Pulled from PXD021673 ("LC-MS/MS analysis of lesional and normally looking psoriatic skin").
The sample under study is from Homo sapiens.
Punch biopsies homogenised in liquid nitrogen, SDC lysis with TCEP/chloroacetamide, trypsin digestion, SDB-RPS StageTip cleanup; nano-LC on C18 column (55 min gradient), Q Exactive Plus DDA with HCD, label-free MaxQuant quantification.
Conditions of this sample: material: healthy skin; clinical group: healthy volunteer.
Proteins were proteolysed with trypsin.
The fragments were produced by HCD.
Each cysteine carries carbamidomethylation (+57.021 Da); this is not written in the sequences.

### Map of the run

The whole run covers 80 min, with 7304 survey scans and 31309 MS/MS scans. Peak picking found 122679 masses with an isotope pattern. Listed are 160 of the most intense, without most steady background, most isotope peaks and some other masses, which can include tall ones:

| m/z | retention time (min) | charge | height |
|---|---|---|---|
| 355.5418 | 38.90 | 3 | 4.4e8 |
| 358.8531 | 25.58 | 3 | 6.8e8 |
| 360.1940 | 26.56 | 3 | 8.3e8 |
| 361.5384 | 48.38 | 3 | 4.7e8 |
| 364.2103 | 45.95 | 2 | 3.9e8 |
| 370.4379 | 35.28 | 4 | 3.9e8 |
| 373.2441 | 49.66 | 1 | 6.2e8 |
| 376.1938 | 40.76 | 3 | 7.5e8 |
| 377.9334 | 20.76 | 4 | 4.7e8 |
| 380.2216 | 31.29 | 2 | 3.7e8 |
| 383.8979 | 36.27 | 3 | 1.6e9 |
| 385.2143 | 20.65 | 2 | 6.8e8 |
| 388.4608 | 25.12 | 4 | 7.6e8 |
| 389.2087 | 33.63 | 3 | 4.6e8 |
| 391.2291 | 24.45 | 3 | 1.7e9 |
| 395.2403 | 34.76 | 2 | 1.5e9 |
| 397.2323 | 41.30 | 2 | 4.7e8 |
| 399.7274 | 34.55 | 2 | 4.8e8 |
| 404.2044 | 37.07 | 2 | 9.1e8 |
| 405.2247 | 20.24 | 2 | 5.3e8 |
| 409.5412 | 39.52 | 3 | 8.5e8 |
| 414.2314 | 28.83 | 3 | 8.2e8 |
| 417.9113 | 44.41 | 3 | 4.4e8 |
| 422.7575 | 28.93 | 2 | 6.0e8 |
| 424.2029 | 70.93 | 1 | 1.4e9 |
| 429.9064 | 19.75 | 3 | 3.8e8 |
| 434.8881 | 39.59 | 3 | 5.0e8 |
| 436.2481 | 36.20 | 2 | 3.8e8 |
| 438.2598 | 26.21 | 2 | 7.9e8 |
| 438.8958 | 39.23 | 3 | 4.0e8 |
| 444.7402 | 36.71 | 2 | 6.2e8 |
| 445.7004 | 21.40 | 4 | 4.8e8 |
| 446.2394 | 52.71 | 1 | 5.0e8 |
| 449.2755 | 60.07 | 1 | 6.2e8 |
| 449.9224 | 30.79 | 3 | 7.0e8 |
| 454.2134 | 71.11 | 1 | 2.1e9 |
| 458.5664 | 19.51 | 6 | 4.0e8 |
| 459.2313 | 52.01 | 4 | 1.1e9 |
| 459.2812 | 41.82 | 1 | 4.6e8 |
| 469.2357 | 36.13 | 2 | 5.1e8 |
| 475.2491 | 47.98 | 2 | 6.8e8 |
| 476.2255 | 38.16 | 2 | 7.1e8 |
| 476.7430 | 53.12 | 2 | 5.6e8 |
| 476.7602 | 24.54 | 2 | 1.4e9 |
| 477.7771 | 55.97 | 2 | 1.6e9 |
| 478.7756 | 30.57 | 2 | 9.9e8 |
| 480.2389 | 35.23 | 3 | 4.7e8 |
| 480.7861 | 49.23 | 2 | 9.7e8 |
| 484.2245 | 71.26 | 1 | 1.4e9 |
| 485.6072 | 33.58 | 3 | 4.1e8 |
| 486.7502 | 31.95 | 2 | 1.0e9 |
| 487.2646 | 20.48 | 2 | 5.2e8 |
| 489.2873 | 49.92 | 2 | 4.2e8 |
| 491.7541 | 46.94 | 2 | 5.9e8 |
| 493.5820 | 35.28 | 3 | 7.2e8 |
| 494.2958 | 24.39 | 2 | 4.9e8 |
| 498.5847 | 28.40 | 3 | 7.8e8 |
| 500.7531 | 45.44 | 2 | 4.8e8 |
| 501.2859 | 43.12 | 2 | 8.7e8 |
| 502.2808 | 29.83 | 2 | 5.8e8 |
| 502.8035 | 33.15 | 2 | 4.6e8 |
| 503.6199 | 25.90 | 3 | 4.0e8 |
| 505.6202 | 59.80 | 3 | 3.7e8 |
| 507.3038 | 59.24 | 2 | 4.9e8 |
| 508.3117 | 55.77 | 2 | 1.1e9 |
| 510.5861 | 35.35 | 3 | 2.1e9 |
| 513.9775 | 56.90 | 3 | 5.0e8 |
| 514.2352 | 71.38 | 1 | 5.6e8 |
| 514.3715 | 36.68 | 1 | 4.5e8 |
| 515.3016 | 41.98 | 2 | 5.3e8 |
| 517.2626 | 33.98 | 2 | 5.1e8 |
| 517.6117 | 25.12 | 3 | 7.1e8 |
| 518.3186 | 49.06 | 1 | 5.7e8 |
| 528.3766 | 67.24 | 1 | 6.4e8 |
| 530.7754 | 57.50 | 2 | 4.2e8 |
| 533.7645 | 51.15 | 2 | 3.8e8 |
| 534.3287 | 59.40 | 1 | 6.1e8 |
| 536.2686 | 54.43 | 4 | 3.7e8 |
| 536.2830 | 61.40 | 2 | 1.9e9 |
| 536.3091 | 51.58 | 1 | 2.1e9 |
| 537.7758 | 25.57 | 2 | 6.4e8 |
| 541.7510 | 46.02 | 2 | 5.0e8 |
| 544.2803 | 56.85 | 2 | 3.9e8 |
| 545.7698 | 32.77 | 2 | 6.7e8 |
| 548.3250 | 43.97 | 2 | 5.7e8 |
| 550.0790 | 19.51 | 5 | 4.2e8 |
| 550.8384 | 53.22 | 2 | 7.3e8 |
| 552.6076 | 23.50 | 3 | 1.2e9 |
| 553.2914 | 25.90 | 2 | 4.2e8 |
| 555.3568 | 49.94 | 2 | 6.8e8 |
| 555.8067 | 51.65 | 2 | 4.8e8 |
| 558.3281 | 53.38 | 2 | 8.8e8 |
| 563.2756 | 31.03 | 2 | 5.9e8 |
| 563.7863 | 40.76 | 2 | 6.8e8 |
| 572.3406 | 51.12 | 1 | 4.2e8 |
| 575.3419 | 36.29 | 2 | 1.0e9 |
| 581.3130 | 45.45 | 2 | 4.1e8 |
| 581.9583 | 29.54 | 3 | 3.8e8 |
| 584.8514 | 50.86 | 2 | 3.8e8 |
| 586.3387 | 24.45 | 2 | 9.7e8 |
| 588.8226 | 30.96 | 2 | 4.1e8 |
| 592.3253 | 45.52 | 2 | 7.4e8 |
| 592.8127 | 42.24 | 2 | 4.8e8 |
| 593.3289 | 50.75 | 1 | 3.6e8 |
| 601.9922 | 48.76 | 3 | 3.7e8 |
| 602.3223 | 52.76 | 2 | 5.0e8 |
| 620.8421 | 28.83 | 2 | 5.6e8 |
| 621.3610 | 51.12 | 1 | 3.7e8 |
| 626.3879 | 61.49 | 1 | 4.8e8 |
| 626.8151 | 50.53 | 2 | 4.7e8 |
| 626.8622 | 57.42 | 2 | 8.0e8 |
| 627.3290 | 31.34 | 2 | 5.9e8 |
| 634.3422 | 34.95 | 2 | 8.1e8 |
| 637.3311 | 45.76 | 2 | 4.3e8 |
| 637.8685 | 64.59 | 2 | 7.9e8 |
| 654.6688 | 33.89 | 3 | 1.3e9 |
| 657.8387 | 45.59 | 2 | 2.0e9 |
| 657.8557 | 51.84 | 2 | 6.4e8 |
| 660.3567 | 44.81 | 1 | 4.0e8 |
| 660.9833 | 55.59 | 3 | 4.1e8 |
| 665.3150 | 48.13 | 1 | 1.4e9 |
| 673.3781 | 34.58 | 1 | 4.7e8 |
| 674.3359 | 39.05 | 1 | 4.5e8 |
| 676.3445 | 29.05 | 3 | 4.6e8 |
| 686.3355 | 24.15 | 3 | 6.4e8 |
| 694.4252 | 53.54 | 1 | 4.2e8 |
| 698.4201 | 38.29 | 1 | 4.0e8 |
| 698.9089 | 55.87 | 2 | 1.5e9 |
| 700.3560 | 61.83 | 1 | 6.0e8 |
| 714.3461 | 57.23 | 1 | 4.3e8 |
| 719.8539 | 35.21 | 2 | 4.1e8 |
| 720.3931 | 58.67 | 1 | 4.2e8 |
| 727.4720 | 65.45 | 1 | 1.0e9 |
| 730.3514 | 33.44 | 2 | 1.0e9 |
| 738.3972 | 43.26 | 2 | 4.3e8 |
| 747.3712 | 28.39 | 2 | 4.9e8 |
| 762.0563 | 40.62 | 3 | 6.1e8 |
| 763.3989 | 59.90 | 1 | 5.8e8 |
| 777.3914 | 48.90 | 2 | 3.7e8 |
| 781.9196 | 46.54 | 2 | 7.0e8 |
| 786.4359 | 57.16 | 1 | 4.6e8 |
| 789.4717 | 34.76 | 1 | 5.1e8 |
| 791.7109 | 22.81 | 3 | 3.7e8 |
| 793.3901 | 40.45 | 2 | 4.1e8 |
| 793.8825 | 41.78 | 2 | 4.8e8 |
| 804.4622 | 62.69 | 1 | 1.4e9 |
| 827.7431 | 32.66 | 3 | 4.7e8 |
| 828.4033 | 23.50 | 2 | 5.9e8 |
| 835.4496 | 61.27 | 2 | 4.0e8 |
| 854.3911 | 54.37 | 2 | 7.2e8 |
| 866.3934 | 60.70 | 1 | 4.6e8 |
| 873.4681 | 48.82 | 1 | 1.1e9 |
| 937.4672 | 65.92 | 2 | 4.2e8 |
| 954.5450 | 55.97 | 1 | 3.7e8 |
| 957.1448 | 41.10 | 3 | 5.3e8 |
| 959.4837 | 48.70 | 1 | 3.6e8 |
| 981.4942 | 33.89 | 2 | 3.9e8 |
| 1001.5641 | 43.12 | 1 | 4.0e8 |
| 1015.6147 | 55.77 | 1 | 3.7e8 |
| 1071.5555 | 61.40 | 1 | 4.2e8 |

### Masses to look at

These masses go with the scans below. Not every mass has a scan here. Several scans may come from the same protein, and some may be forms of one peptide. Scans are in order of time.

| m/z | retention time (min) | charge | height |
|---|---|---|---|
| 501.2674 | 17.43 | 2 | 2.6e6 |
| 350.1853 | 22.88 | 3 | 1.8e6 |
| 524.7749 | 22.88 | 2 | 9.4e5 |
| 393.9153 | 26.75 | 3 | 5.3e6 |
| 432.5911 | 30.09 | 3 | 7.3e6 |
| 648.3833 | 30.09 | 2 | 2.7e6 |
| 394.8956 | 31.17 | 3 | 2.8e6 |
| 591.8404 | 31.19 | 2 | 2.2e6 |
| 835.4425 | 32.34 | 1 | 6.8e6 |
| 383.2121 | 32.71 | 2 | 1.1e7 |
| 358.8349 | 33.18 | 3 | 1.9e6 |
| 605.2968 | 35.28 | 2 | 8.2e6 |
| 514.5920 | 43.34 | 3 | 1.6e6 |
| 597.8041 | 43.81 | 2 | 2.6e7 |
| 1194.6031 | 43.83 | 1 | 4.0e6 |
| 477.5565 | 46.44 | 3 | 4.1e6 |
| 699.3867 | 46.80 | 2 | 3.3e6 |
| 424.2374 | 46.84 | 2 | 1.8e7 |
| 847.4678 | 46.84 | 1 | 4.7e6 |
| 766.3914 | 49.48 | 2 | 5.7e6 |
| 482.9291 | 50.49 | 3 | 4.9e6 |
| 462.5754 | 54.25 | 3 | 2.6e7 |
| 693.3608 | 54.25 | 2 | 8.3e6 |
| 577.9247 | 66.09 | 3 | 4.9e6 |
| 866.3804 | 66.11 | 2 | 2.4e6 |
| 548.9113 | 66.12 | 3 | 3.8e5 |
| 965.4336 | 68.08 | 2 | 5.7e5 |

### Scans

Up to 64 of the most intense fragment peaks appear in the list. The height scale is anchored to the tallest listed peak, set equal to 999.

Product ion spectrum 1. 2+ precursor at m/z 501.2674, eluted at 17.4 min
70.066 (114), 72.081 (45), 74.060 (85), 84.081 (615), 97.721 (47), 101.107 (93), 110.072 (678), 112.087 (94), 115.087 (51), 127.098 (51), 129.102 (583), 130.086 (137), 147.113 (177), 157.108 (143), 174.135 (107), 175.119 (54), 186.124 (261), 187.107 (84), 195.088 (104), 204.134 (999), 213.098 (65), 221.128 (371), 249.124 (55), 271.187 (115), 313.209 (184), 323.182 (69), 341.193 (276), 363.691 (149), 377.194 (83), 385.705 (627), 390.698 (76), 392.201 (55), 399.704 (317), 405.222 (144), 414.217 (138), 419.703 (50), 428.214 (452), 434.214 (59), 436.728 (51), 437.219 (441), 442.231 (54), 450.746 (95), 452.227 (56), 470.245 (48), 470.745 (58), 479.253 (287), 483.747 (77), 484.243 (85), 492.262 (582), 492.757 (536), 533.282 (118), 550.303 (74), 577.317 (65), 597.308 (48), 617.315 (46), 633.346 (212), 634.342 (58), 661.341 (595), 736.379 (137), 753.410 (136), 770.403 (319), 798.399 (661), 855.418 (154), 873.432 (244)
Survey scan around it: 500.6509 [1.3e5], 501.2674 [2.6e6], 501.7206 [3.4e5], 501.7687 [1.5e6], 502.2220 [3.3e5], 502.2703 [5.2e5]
Possible sequences: {"TFRQQHGK": "almost certain, 99%"}
From: Citrate synthase, mitochondrial (CS, O75390)
Peak annotations:
74.060  a(1)
84.081  imm. K-NH3
101.107  imm. K
110.072  imm. H
112.087  imm. R-NH3
129.102  y(1)-H2O
130.086  y(1)-NH3
147.113  y(1)
186.124  y(2)-H2O
187.107  y(2)-NH3
195.088  internal HG
204.134  y(2)
221.128  a(2)
249.124  b(2)
323.182  y(3)-H2O
341.193  y(3)
390.698  b(6)-H2O++
399.704  b(6)++
405.222  b(3)
419.703  b(7)-NH3++
428.214  b(7)++
442.231  y(7)-NH3++
450.746  y(7)++
452.227  y(4)-NH3
492.262  precursor-H2O++
492.757  precursor-NH3++
533.282  b(4)
597.308  y(5)
633.346  a(5)
661.341  b(5)
736.379  y(6)-NH3
753.410  y(6)
770.403  a(6)
798.399  b(6)
855.418  b(7)

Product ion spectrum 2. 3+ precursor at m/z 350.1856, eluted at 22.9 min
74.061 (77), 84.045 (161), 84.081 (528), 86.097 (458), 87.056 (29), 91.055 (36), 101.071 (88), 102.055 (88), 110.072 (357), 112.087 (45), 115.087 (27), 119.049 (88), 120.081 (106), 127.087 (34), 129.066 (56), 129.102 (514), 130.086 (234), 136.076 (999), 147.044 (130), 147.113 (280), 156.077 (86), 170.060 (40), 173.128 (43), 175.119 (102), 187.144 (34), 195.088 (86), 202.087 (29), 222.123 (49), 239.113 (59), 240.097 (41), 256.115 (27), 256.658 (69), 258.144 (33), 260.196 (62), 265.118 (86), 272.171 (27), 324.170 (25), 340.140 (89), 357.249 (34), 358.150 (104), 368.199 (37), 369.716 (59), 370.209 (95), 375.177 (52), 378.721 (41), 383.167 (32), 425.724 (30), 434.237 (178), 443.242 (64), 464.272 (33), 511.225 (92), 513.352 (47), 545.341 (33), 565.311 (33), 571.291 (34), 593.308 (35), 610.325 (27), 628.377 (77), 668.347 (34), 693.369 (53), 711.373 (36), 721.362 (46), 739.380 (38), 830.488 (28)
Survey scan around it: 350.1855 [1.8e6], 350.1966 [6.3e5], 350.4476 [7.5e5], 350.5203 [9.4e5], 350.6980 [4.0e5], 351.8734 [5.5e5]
Possible sequences: {"YEQDRPLK": "almost certain, 99%"}
From: Phosphatidylethanolamine-binding protein 1 (PEBP1, P30086)
Peak annotations:
74.061  y(1)++
84.045  imm. E-H2O
84.081  imm. K-NH3
86.097  imm. L/I
101.071  imm. Q
102.055  imm. E
112.087  imm. R-NH3
129.102  y(1)-H2O
130.086  y(1)-NH3
136.076  imm. Y
147.113  y(1)
260.196  y(2)
265.118  a(2)
357.249  y(3)
369.716  y(6)-H2O++
370.209  y(6)-NH3++
378.721  y(6)++
434.237  y(7)-H2O++
443.242  y(7)++
513.352  y(4)
628.377  y(5)

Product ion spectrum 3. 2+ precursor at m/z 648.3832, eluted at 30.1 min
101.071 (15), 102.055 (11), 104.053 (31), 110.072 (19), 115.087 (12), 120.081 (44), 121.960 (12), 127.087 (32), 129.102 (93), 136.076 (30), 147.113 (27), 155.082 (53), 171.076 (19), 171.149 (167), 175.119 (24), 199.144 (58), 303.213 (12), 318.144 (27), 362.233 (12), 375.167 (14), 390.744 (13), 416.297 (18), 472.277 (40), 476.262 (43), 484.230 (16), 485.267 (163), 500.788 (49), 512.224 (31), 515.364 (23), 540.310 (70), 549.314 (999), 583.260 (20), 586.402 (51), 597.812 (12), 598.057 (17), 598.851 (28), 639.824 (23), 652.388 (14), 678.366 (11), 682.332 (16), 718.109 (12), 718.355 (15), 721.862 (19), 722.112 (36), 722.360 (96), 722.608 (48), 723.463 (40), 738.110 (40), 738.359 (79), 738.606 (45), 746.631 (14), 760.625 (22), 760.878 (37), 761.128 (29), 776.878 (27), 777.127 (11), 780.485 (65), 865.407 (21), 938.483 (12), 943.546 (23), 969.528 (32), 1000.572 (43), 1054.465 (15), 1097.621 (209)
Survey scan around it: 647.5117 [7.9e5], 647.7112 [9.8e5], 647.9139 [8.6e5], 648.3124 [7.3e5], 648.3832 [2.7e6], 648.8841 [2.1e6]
Possible sequences: {"VVPGYGHAVLRK": "almost certain, 99%"}
From: Citrate synthase, mitochondrial (CS, O75390)
Peak annotations:
110.072  imm. H
127.087  internal PG-CO
129.102  y(1)-H2O
136.076  imm. Y
147.113  y(1)
155.082  internal PG
171.149  a(2)
199.144  b(2)
303.213  y(2)
318.144  internal PGY
362.233  y(6)++
375.167  internal PGYG
390.744  y(7)++
416.297  y(3)
472.277  y(8)++
500.788  y(9)++
512.224  internal PGYGH
515.364  y(4)
549.314  y(10)++
583.260  internal PGYGHA
586.402  y(5)
598.851  y(11)++
723.463  y(6)
780.485  y(7)
943.546  y(8)
1000.572  y(9)
1097.621  y(10)

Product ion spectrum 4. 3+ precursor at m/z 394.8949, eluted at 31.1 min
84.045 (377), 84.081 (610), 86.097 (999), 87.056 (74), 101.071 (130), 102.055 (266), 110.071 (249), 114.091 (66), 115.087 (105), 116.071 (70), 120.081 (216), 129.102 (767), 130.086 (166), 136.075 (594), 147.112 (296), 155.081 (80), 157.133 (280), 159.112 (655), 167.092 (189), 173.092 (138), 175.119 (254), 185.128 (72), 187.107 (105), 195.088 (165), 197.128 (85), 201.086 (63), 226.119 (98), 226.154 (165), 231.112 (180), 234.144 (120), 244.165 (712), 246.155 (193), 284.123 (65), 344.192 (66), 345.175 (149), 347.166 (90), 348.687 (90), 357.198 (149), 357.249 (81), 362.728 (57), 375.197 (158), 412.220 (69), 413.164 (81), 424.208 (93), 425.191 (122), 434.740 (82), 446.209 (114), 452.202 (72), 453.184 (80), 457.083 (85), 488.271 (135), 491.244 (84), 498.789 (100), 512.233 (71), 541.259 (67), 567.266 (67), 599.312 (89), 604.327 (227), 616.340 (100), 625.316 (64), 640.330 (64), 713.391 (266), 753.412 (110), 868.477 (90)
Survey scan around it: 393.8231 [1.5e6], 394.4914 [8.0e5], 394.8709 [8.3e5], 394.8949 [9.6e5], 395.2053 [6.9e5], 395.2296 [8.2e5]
Possible sequences: {"SVKPGEEVIPK": "almost certain, 99%"}
From: Aldo-keto reductase family 1 member C1 (AKR1C1, Q04828) (or a close relative)
Peak annotations:
84.045  imm. E-H2O
84.081  imm. K-NH3
86.097  imm. L/I
102.055  imm. E
129.102  y(1)-H2O
130.086  y(1)-NH3
147.112  y(1)
159.112  a(2)
187.107  b(2)
226.154  y(2)-H2O
244.165  y(2)
284.123  internal PGE
357.249  y(3)
412.220  internal KPGE
413.164  internal PGEE
434.740  y(8)++
498.789  y(9)++
512.233  internal PGEEV
625.316  internal PGEEVI
753.412  y(7)-H2O
868.477  y(8)

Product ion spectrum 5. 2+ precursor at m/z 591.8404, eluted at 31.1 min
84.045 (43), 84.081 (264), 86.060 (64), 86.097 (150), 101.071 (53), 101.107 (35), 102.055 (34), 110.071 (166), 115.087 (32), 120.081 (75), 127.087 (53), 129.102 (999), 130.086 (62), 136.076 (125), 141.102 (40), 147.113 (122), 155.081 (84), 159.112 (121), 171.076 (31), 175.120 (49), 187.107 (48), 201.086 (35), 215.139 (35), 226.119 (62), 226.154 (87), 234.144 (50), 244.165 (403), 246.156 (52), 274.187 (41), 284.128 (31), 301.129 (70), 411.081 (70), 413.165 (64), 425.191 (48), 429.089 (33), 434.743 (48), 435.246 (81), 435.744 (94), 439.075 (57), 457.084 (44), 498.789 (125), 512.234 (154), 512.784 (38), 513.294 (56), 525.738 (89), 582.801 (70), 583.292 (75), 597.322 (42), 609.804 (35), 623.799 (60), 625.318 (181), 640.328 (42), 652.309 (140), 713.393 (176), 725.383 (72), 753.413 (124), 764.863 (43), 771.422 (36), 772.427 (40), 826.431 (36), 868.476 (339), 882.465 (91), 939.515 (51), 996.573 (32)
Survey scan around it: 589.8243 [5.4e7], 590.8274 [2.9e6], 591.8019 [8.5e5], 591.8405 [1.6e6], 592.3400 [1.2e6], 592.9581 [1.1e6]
Same neutral mass as scan 4, in a different charge state and at about the same time. Recurring here: scan 4's b(2), y(1), y(2), y(8), y(8)++ and y(9)++.
Possible sequences: {"SVKPGEEVIPK": "almost certain, 99%"}
From: Aldo-keto reductase family 1 member C1 (AKR1C1, Q04828) (or a close relative)
Peak annotations:
84.045  imm. E-H2O
84.081  imm. K-NH3
86.097  imm. L/I
101.107  imm. K
102.055  imm. E
129.102  y(1)-H2O
130.086  y(1)-NH3
147.113  y(1)
159.112  a(2)
187.107  b(2)
226.154  y(2)-H2O
244.165  y(2)
413.165  internal PGEE
434.743  y(8)++
498.789  y(9)++
512.234  internal PGEEV
625.318  internal PGEEVI
753.413  y(7)-H2O
771.422  y(7)
826.431  b(8)
868.476  y(8)
939.515  b(9)
996.573  y(9)

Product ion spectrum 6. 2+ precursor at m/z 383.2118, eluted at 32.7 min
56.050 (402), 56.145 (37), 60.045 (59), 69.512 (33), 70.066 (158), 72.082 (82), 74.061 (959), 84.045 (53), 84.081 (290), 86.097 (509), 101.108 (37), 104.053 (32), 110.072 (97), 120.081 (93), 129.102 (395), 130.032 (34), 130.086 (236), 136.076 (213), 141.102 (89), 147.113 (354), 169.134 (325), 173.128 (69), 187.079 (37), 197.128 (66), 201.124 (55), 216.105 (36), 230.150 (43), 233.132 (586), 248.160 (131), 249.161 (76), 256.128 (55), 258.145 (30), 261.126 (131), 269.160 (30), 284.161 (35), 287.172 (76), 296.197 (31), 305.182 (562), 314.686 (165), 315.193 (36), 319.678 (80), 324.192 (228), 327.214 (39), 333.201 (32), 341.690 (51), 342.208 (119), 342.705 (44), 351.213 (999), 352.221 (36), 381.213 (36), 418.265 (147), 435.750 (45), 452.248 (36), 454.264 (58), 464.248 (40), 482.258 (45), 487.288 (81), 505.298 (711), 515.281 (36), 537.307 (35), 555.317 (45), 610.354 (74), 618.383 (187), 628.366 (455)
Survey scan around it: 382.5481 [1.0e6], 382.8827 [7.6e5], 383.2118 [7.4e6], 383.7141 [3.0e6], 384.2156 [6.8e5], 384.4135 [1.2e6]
Possible sequences: {"M[Oxidation]LSGLTK": "about even, 50%", "M[Oxidation]ISGITK": "about even, 50%"}
I/L variants: identical fragment masses.
From: ATP-binding cassette sub-family A member 6 (ABCA6, Q8N139) (or a close relative)
Peak annotations, assuming the first:
60.045  imm. S
74.061  imm. T
84.081  imm. K-NH3
86.097  imm. L/I
101.108  imm. K
104.053  imm. M
129.102  y(1)-H2O
130.086  y(1)-NH3
147.113  y(1)
197.128  b(2)-CH4SO
201.124  y(4)-NH3++
230.150  y(2)-H2O
233.132  a(2)
248.160  y(2)
258.145  internal LSG
261.126  b(2)
284.161  b(3)-CH4SO
351.213  precursor-CH4SO++
418.265  y(4)
454.264  b(5)-CH4SO
487.288  y(5)-H2O
505.298  y(5)
555.317  b(6)-CH4SO
618.383  y(6)

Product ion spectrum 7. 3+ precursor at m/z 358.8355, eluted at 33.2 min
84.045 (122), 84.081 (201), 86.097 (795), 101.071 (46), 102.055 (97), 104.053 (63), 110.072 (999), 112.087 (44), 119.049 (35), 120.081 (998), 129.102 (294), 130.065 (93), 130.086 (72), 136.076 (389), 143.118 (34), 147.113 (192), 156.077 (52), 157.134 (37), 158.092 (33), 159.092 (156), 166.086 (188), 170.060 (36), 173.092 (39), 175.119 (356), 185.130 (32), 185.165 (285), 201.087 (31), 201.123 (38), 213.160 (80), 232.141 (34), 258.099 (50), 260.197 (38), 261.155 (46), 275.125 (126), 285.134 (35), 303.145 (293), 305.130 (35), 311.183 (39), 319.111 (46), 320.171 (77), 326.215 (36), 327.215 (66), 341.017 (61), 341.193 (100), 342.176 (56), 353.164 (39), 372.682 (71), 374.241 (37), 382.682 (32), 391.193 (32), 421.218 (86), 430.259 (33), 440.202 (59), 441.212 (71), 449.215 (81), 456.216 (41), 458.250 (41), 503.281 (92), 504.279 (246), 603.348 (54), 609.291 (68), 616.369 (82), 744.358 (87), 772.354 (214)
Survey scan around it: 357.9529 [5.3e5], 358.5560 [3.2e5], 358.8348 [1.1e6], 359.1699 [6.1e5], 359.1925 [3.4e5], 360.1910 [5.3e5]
Possible sequences: {"YREWHHF": "highly likely, 90%"}
From: Phosphatidylethanolamine-binding protein 1 (PEBP1, P30086)
Peak annotations:
84.045  imm. E-H2O
102.055  imm. E
110.072  imm. H
112.087  imm. R-NH3
120.081  imm. F
136.076  imm. Y
159.092  imm. W
166.086  y(1)
275.125  internal HH
285.134  y(2)-H2O
303.145  y(2)
320.171  b(2)
353.164  precursor-NH3+++
421.218  a(3)
440.202  y(3)
449.215  b(3)
456.216  y(6)++
609.291  internal REWH
744.358  a(5)
772.354  b(5)

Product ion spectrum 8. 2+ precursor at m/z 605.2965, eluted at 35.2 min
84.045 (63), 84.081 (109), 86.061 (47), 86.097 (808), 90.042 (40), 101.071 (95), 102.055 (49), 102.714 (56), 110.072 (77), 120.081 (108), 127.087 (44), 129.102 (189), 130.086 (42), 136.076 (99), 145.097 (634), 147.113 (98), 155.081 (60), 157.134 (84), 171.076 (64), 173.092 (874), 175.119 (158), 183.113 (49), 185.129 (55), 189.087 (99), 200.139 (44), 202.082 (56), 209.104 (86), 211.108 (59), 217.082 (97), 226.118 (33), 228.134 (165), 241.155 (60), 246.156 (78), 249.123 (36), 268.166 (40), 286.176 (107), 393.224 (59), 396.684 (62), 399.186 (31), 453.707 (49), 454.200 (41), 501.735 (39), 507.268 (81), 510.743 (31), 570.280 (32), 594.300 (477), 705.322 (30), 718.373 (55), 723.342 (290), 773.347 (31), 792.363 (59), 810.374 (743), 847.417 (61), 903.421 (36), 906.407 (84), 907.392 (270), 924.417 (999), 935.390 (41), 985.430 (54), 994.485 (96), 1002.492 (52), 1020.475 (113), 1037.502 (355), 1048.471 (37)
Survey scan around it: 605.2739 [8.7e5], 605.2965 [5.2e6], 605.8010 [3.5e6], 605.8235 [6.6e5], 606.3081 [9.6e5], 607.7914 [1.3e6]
Possible sequences: {"TALNSESNFAR": "almost certain, 99%"}
From: Citrate synthase, mitochondrial (CS, O75390)
Peak annotations:
84.045  imm. E-H2O
86.097  imm. L/I
102.055  imm. E
120.081  imm. F
145.097  a(2)
155.081  b(2)-H2O
157.134  internal AL-CO
173.092  b(2)
175.119  y(1)
185.129  internal AL
189.087  internal SE-CO
200.139  internal LN-CO
202.082  internal NS
217.082  internal SE
228.134  internal LN
246.156  y(2)
268.166  b(3)-H2O
286.176  b(3)
393.224  y(3)
396.684  y(7)-H2O++
453.707  y(8)-H2O++
454.200  y(8)-NH3++
507.268  y(4)
510.743  y(9)-NH3++
594.300  y(5)
723.342  y(6)
792.363  y(7)-H2O
810.374  y(7)
906.407  y(8)-H2O
907.392  y(8)-NH3
924.417  y(8)
1020.475  y(9)-NH3
1037.502  y(9)

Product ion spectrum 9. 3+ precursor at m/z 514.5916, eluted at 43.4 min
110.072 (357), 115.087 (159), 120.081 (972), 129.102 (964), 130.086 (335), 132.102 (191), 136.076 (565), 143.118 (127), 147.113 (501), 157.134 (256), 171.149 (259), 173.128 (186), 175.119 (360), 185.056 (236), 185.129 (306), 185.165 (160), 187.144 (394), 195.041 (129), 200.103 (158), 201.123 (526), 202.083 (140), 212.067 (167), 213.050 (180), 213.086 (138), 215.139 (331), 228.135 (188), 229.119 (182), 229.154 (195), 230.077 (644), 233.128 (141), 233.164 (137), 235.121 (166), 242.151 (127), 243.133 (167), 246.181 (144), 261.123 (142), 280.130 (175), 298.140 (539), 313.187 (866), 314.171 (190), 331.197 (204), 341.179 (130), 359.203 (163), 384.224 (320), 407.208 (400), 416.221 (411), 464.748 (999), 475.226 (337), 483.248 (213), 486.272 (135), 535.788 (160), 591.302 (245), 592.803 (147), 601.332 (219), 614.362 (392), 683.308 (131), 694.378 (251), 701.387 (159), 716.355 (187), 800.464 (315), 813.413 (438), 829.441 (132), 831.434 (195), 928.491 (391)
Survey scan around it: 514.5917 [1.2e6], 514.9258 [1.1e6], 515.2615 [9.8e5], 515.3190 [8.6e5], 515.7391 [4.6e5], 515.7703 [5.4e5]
Possible sequences: {"DNLEAAPHDIGYVK": "almost certain, 99%"}
From: N-acetyl-D-glucosamine kinase (NAGK, Q9UJ70)
Peak annotations:
110.072  imm. H
129.102  y(1)-H2O
130.086  y(1)-NH3
136.076  imm. Y
147.113  y(1)
202.083  a(2)
212.067  b(2)-H2O
213.050  b(2)-NH3
229.154  y(2)-NH3
230.077  b(2)
246.181  y(2)
314.171  internal LEA
416.221  y(7)++
464.748  y(8)++
535.788  y(10)++
591.302  y(11)-H2O++
694.378  y(6)
831.434  y(7)
928.491  y(8)

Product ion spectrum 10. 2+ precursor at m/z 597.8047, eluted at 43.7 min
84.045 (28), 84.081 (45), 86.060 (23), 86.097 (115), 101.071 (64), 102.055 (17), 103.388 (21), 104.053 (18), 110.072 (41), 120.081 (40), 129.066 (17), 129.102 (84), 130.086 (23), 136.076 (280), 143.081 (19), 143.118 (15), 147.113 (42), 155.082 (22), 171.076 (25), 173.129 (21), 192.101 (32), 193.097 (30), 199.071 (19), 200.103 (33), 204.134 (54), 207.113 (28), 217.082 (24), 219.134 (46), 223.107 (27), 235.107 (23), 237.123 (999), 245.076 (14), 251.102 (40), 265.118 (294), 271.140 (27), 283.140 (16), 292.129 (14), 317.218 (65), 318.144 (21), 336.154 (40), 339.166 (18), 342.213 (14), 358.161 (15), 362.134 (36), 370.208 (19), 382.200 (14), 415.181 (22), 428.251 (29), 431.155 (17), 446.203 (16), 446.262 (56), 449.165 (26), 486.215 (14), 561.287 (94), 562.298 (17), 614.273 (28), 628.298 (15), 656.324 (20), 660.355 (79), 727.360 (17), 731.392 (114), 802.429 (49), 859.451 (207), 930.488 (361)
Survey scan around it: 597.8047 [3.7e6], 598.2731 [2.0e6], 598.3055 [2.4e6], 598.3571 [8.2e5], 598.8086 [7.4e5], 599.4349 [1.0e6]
Possible sequences: {"TYAGAAVDELGK": "almost certain, 99%"}
From: Phosphatidylethanolamine-binding protein 1 (PEBP1, P30086)
Peak annotations:
84.045  imm. E-H2O
84.081  imm. K-NH3
86.097  imm. L/I
101.071  internal AG-CO
102.055  imm. E
129.066  internal AG
129.102  y(1)-H2O
130.086  y(1)-NH3
136.076  imm. Y
143.081  internal AA
147.113  y(1)
200.103  internal AGA
204.134  y(2)
207.113  internal YA-CO
217.082  internal DE-CO
235.107  internal YA
237.123  a(2)
245.076  internal DE
265.118  b(2)
271.140  internal AGAA
292.129  internal YAG
317.218  y(3)
318.144  b(3)-H2O
336.154  b(3)
358.161  internal DEL
415.181  internal AVDE
428.251  y(4)-H2O
446.203  b(5)-H2O
446.262  y(4)
561.287  y(5)
660.355  y(6)
731.392  y(7)
802.429  y(8)
859.451  y(9)
930.488  y(10)

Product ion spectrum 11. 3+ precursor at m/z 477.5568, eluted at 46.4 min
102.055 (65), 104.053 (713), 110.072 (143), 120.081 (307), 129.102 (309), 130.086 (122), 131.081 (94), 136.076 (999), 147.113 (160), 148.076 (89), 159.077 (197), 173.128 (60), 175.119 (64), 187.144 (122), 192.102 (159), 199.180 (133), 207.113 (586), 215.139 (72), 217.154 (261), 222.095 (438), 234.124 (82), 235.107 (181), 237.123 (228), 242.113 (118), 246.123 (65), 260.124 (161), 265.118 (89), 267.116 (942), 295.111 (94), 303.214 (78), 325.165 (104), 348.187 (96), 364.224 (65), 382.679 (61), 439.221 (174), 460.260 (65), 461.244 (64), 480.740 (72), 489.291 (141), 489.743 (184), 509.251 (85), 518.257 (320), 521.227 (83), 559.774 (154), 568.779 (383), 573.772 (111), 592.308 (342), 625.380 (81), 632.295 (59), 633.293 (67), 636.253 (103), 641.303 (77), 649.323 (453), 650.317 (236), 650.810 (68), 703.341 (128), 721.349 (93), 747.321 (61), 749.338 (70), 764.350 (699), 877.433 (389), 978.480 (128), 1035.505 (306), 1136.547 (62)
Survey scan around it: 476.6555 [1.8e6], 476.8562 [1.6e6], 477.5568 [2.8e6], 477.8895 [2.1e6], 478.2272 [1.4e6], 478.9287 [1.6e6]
Possible sequences: {"MYTGTLDCWRK": "almost certain, 99%"}
From: ADP/ATP translocase 2 (SLC25A5, P05141)
Peak annotations:
104.053  imm. M
129.102  y(1)-H2O
130.086  y(1)-NH3
131.081  internal TG-CO
136.076  imm. Y
147.113  y(1)
159.077  internal TG
187.144  internal TL-CO
215.139  internal TL
237.123  internal YT-CO
242.113  internal TGT-H2O
260.124  internal TGT
265.118  internal YT
267.116  a(2)
295.111  b(2)
303.214  y(2)
325.165  y(4)++
382.679  y(5)++
439.221  y(6)++
480.740  y(7)-H2O++
489.291  y(3)
489.743  y(7)++
509.251  y(8)-H2O++
518.257  y(8)++
559.774  y(9)-H2O++
568.779  y(9)++
632.295  y(4)-NH3
641.303  y(10)-H2O++
649.323  y(4)
650.317  y(10)++
747.321  y(5)-NH3
764.350  y(5)
877.433  y(6)
978.480  y(7)
1035.505  y(8)
1136.547  y(9)

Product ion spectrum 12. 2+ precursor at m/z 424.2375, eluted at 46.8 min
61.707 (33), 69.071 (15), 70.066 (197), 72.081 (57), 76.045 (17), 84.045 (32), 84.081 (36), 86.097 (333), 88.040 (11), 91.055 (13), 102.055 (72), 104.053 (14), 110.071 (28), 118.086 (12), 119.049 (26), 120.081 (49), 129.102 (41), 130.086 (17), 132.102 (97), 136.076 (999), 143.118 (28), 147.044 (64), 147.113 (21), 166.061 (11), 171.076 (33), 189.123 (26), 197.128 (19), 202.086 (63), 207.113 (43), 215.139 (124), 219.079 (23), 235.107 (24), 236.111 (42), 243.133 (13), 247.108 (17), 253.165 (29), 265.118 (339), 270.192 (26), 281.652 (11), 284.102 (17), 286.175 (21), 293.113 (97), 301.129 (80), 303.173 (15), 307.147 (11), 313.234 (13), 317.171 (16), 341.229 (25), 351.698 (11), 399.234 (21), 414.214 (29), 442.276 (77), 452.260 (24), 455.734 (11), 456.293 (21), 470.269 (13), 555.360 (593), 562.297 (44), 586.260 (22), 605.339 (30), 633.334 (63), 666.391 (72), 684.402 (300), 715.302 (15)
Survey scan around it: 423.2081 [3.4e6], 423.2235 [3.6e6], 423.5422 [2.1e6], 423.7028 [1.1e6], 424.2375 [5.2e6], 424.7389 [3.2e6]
Possible sequences: {"YELRAPV": "almost certain, 99%"}
From: Phosphatidylethanolamine-binding protein 1 (PEBP1, P30086)
Peak annotations:
70.066  imm. P
72.081  imm. V
84.045  imm. E-H2O
86.097  imm. L/I
102.055  imm. E
118.086  y(1)
136.076  imm. Y
197.128  y(2)-H2O
215.139  y(2)
243.133  internal EL
265.118  a(2)
270.192  internal LR
281.652  b(4)++
286.175  y(3)
293.113  b(2)
317.171  b(5)++
341.229  internal LRA
399.234  internal ELR
442.276  y(4)
470.269  internal ELRA
555.360  y(5)
562.297  b(4)
605.339  a(5)
633.334  b(5)
666.391  y(6)-H2O
684.402  y(6)

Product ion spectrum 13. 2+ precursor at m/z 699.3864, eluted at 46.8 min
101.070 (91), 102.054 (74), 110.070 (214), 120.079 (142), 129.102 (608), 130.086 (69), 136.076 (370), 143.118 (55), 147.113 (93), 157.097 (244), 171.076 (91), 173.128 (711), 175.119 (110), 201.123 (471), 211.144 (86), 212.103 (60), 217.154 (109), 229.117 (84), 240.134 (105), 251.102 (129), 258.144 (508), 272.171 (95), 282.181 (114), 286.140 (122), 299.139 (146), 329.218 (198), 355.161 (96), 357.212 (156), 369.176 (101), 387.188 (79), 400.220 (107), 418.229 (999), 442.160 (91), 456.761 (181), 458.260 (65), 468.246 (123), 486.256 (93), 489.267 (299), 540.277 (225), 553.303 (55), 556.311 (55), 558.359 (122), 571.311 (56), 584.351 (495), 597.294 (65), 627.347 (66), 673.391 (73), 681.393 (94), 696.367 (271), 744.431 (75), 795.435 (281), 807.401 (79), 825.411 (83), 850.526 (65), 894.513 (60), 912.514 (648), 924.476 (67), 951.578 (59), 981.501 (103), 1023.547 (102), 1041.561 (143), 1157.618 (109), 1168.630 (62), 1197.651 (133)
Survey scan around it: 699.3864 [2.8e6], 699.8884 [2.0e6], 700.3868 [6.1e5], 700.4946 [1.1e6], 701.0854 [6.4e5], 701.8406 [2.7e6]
Possible sequences: {"TVGVEPAADGKGVVV": "almost certain, 99%"}
From: Large ribosomal subunit protein eL28 (RPL28, P46779)
Peak annotations:
102.054  imm. E
173.128  a(2)
201.123  b(2)
217.154  y(2)
240.134  b(3)-H2O
258.144  b(3)
286.140  internal GVE
329.218  a(4)
355.161  internal PAAD
357.212  b(4)
369.176  internal EPAA
456.761  y(10)++
458.260  a(5)
468.246  b(5)-H2O
486.256  b(5)
540.277  internal PAADGK
558.359  y(6)
673.391  y(7)
744.431  y(8)
912.514  y(10)
1023.547  y(11)-H2O
1041.561  y(11)
1197.651  y(13)

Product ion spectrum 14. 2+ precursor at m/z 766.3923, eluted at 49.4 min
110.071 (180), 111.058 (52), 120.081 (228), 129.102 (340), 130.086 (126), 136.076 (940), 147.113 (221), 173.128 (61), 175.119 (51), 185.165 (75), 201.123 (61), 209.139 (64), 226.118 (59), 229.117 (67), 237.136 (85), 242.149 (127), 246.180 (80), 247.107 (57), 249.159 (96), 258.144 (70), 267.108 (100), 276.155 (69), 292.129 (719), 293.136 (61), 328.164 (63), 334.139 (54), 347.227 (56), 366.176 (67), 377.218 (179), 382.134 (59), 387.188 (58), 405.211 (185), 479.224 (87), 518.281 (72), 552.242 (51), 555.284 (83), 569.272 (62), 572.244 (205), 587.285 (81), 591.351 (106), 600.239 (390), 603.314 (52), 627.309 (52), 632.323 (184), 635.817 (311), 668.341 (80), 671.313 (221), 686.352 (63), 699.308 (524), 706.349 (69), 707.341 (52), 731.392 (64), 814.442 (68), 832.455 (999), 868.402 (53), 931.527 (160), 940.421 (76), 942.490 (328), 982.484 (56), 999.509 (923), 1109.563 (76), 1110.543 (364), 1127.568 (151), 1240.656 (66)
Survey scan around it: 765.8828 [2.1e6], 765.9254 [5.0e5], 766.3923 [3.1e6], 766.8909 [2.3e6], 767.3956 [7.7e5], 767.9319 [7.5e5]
Possible sequences: {"AGYLQGPNVNLEEK": "almost certain, 99%"}
From: Interleukin-1 receptor antagonist protein (IL1RN, P18510)
Peak annotations:
129.102  y(1)-H2O
130.086  y(1)-NH3
136.076  imm. Y
147.113  y(1)
242.149  internal LQ
258.144  y(2)-H2O
276.155  y(2)
292.129  b(3)
377.218  a(4)
387.188  y(3)-H2O
405.211  b(4)
518.281  y(4)
555.284  y(10)-H2O++
632.323  y(5)
731.392  y(6)
942.490  y(8)
982.484  y(9)-NH3
999.509  y(9)
1109.563  b(11)-H2O
1240.656  y(11)

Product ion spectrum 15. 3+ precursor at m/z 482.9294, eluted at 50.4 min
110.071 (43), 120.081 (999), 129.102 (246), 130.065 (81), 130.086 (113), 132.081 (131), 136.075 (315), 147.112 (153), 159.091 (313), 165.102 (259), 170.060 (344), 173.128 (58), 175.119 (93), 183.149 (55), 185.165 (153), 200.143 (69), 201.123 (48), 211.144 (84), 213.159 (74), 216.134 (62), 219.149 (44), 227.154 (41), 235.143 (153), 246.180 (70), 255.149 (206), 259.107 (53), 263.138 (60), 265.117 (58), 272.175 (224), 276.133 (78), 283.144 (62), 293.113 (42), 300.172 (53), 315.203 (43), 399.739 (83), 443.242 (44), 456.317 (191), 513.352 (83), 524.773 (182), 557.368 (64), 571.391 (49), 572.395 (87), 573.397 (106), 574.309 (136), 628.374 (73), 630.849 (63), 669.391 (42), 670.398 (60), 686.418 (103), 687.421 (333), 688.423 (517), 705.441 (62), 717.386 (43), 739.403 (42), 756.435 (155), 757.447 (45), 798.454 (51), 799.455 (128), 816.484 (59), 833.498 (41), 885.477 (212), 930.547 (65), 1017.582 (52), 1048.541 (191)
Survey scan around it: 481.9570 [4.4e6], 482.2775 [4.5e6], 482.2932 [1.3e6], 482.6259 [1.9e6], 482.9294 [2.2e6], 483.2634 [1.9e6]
Relative to scan 2, the neutral mass is about 398.23 Da heavier. The peaks in common include that scan's y(1), y(4), y(5) and y(7)++.
Possible sequences: {"WLVYEQDRPLK": "almost certain, 99%"}
From: Phosphatidylethanolamine-binding protein 1 (PEBP1, P30086)
Peak annotations:
129.102  y(1)-H2O
130.086  y(1)-NH3
136.075  imm. Y
147.112  y(1)
159.091  imm. W
272.175  a(2)
300.172  b(2)
443.242  y(7)++
513.352  y(4)
524.773  y(8)++
574.309  y(9)++
628.374  y(5)
630.849  y(10)++
739.403  y(6)-NH3
756.435  y(6)
885.477  y(7)
1048.541  y(8)

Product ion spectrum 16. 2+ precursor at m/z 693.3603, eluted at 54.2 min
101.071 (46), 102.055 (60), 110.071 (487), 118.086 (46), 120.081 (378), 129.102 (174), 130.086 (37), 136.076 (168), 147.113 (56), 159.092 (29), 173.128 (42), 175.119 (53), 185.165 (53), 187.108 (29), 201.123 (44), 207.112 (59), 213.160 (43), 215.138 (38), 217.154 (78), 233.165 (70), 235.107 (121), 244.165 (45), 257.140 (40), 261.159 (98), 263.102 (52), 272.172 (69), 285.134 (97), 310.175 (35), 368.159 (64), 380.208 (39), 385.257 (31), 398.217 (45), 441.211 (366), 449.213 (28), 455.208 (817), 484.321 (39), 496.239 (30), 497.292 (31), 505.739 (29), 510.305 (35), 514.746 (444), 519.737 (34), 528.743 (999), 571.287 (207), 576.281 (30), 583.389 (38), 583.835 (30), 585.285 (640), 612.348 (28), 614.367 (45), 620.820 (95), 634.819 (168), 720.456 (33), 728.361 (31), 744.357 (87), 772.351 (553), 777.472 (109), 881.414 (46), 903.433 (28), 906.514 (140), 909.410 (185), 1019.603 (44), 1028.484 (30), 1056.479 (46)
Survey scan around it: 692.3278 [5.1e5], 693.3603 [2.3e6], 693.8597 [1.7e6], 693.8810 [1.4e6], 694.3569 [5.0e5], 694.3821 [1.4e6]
Compared with scan 7, the neutral mass is about 311.22 Da heavier. Shared peaks include scan 7's b(3) and b(5). Moved by the same mass: that scan's y(2) to 614.367 (y(5) here).
Possible sequences: {"YREWHHFLVV": "almost certain, 99%"}
From: Phosphatidylethanolamine-binding protein 1 (PEBP1, P30086)
Peak annotations:
102.055  imm. E
110.071  imm. H
118.086  y(1)
120.081  imm. F
136.076  imm. Y
159.092  imm. W
185.165  internal LV-CO
213.160  internal LV
217.154  y(2)
233.165  internal FL-CO
257.140  internal HF-CO
261.159  internal FL
285.134  internal HF
398.217  internal HFL
449.213  b(3)
455.208  b(6)++
519.737  b(7)-H2O++
528.743  b(7)++
576.281  b(8)-H2O++
585.285  b(8)++
614.367  y(5)
634.819  b(9)++
744.357  a(5)
772.351  b(5)
881.414  a(6)
909.410  b(6)
1028.484  a(7)
1056.479  b(7)

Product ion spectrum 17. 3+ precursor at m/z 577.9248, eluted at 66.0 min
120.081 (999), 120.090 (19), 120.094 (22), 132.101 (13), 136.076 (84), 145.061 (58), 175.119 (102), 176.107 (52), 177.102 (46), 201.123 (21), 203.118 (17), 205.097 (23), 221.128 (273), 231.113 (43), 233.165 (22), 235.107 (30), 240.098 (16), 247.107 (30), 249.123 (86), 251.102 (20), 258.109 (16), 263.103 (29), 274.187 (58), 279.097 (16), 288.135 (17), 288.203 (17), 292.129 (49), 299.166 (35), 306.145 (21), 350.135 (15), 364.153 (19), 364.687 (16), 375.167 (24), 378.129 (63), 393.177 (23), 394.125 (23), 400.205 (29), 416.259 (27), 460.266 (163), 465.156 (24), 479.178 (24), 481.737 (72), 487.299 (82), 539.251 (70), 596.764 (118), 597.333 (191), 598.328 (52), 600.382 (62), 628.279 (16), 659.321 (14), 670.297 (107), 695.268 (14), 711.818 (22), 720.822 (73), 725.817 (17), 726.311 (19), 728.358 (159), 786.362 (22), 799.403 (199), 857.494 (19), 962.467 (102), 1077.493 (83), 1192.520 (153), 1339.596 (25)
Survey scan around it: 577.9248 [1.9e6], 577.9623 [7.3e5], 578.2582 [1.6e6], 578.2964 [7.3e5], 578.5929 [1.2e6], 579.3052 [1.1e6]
Possible sequences: {"SGFTFDDYAMHWVR": "almost certain, 99%"}
From: Immunoglobulin heavy variable 3-43D (IGHV3-43D, P0DP04) (or a close relative)
Peak annotations:
120.081  imm. F
136.076  imm. Y
145.061  b(2)
175.119  y(1)
177.102  internal GF-CO
205.097  internal GF
221.128  internal FT-CO
231.113  internal FT-H2O
235.107  internal YA
249.123  internal FT
251.102  internal DY-CO
263.103  internal FD
274.187  y(2)
279.097  internal DY
288.135  internal GFT-H2O
292.129  b(3)
299.166  y(4)++
306.145  internal GFT
350.135  internal DYA
364.153  internal TFD
364.687  y(5)++
375.167  b(4)-H2O
378.129  internal FDD
393.177  b(4)
394.125  internal DDY
400.205  y(6)++
460.266  y(3)
479.178  internal TFDD
481.737  y(7)++
539.251  y(8)++
596.764  y(9)++
670.297  y(10)++
711.818  y(11)-H2O++
720.822  y(11)++
799.403  y(6)
962.467  y(7)
1077.493  y(8)
1192.520  y(9)
1339.596  y(10)

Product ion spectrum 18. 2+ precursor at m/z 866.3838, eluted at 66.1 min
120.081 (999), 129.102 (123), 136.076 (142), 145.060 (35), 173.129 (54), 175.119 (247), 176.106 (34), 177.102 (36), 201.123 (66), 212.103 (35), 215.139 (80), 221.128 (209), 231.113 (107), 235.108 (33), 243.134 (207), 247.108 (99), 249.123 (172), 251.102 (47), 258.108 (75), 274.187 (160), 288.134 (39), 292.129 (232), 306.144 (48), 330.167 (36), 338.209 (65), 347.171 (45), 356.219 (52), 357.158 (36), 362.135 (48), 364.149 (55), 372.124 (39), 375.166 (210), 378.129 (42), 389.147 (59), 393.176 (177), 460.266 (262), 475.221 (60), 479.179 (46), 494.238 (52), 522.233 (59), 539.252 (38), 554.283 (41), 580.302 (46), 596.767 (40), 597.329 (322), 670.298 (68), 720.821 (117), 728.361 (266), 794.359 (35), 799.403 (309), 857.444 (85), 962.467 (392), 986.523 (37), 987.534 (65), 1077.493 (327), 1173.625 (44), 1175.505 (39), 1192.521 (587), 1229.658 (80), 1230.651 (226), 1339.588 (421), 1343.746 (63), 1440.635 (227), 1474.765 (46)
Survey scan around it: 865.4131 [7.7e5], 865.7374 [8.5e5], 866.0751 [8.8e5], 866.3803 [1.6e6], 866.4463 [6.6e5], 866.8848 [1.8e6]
The same neutral mass as scan 17, at another charge and at about the same time. Shared peaks include that scan's y(7), y(8), y(8)++, y(9), y(9)++, y(10), y(10)++ and y(11)++.
Possible sequences: {"SGFTFDDYAMHWVR": "almost certain, 99%"}
From: Immunoglobulin heavy variable 3-43D (IGHV3-43D, P0DP04) (or a close relative)
Peak annotations:
120.081  imm. F
136.076  imm. Y
145.060  b(2)
175.119  y(1)
221.128  internal FT-CO
231.113  internal FT-H2O
235.108  internal YA
249.123  internal FT
274.187  y(2)
288.134  internal GFT-H2O
292.129  b(3)
306.144  internal GFT
364.149  internal TFD
375.166  b(4)-H2O
378.129  internal FDD
393.176  b(4)
460.266  y(3)
479.179  internal TFDD
522.233  b(5)-H2O
539.252  y(8)++
580.302  y(4)-NH3
596.767  y(9)++
597.329  y(4)
670.298  y(10)++
720.821  y(11)++
728.361  y(5)
794.359  y(12)++
799.403  y(6)
962.467  y(7)
1077.493  y(8)
1192.521  y(9)
1339.588  y(10)
1440.635  y(11)

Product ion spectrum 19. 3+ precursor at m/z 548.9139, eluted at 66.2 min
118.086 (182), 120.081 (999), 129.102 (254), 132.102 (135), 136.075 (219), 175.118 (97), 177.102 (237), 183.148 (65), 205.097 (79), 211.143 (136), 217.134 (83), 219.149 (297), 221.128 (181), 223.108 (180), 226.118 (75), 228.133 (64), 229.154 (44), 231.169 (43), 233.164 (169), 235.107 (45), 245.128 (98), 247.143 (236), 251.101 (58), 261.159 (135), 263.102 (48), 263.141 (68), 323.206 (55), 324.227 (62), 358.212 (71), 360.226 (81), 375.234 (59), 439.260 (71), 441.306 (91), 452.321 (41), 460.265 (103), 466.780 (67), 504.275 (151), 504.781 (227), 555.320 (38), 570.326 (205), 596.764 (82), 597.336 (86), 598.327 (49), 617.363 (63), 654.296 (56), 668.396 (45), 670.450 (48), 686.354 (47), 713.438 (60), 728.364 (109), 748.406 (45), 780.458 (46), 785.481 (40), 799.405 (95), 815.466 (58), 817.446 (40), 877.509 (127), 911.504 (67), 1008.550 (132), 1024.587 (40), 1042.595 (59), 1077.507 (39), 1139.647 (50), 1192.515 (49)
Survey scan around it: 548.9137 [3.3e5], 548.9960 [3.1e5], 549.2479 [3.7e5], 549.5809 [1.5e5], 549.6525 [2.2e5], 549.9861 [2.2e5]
Compared with scan 17, this peptide measures about 87.03 Da lighter. Shared peaks include scan 17's y(1), y(3), y(6), y(8), y(9) and y(9)++. Moved by the same mass: scan 17's b(3) to 205.097 (b(2) here).
Possible sequences: {"GFTFDDYAMHWVR": "highly likely, 95%"}
From: Immunoglobulin heavy variable 3-43D (IGHV3-43D, P0DP04) (or a close relative)
Peak annotations:
120.081  imm. F
136.075  imm. Y
175.118  y(1)
177.102  a(2)
205.097  b(2)
460.265  y(3)
596.764  y(9)++
597.336  y(4)
728.364  y(5)
799.405  y(6)
1077.507  y(8)
1192.515  y(9)

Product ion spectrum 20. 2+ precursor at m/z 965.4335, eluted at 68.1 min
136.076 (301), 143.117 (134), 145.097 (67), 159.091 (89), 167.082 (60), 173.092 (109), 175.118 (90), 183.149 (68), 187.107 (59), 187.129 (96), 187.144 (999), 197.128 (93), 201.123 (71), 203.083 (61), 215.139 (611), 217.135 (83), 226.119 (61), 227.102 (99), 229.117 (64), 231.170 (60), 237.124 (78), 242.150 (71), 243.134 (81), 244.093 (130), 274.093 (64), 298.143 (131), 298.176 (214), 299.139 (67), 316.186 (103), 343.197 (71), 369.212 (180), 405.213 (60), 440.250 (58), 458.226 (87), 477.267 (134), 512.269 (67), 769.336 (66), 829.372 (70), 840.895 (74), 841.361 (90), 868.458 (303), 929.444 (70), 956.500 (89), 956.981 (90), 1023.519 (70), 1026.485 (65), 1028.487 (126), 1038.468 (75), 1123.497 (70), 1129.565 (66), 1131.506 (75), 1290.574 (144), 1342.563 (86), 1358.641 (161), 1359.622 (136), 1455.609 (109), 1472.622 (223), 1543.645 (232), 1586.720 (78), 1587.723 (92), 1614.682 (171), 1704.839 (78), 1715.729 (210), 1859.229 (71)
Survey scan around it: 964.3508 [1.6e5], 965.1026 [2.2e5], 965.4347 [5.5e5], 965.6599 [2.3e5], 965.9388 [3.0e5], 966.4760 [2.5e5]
Possible sequences: unknown

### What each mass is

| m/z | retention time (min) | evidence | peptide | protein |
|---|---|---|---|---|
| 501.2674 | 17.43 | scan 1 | TFRQQHGK | CS |
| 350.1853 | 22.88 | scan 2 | YEQDRPLK | PEBP1 |
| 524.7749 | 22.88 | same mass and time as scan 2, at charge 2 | YEQDRPLK | PEBP1 |
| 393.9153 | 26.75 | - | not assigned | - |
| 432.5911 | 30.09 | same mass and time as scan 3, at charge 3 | VVPGYGHAVLRK | CS |
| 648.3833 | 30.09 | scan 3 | VVPGYGHAVLRK | CS |
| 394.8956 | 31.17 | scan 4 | SVKPGEEVIPK | AKR1C1 (or a close relative) |
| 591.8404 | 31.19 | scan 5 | SVKPGEEVIPK | AKR1C1 (or a close relative) |
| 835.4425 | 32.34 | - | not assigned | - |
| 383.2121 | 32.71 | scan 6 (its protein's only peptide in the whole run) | M[Oxidation]LSGLTK (I or L uncertain) | ABCA6 (or a close relative) (rests on one peptide) |
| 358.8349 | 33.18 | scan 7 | YREWHHF | PEBP1 |
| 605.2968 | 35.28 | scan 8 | TALNSESNFAR | CS |
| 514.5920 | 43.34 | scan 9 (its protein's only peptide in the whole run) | DNLEAAPHDIGYVK | NAGK (rests on one peptide) |
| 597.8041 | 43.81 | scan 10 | TYAGAAVDELGK | PEBP1 |
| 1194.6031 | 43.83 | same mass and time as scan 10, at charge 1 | TYAGAAVDELGK | PEBP1 |
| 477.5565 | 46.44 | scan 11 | MYTGTLDCWRK | SLC25A5 |
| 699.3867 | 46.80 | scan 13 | TVGVEPAADGKGVVV | RPL28 |
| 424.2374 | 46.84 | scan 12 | YELRAPV | PEBP1 |
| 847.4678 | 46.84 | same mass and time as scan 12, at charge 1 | YELRAPV | PEBP1 |
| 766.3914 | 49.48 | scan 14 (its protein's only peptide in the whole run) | AGYLQGPNVNLEEK | IL1RN (rests on one peptide) |
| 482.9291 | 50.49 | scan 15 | WLVYEQDRPLK | PEBP1 |
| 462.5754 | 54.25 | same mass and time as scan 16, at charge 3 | YREWHHFLVV | PEBP1 |
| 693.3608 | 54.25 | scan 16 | YREWHHFLVV | PEBP1 |
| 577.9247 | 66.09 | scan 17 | SGFTFDDYAMHWVR | IGHV3-43D (or a close relative) |
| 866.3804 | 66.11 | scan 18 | SGFTFDDYAMHWVR | IGHV3-43D (or a close relative) |
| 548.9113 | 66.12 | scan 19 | GFTFDDYAMHWVR | IGHV3-43D (or a close relative) |
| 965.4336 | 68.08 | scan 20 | not assigned | - |

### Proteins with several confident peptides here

- Scans 1, 3 and 8: 3 peptides of Citrate synthase, mitochondrial (CS, O75390). These scans cover residues 50-57, 173-183 and 341-352 of its 466 residues.
- Scans 2, 7, 10, 12, 15 and 16: 6 peptides of Phosphatidylethanolamine-binding protein 1 (PEBP1, P30086). These scans cover residues 28-39, 81-90, 122-132 and 158-164 of its 187 residues.
- Scans 17, 18 and 19: 2 peptides of Immunoglobulin heavy variable 3-43D (IGHV3-43D, P0DP04). These scans cover residues 44-57 of its 118 residues. Each could also come from a close relative.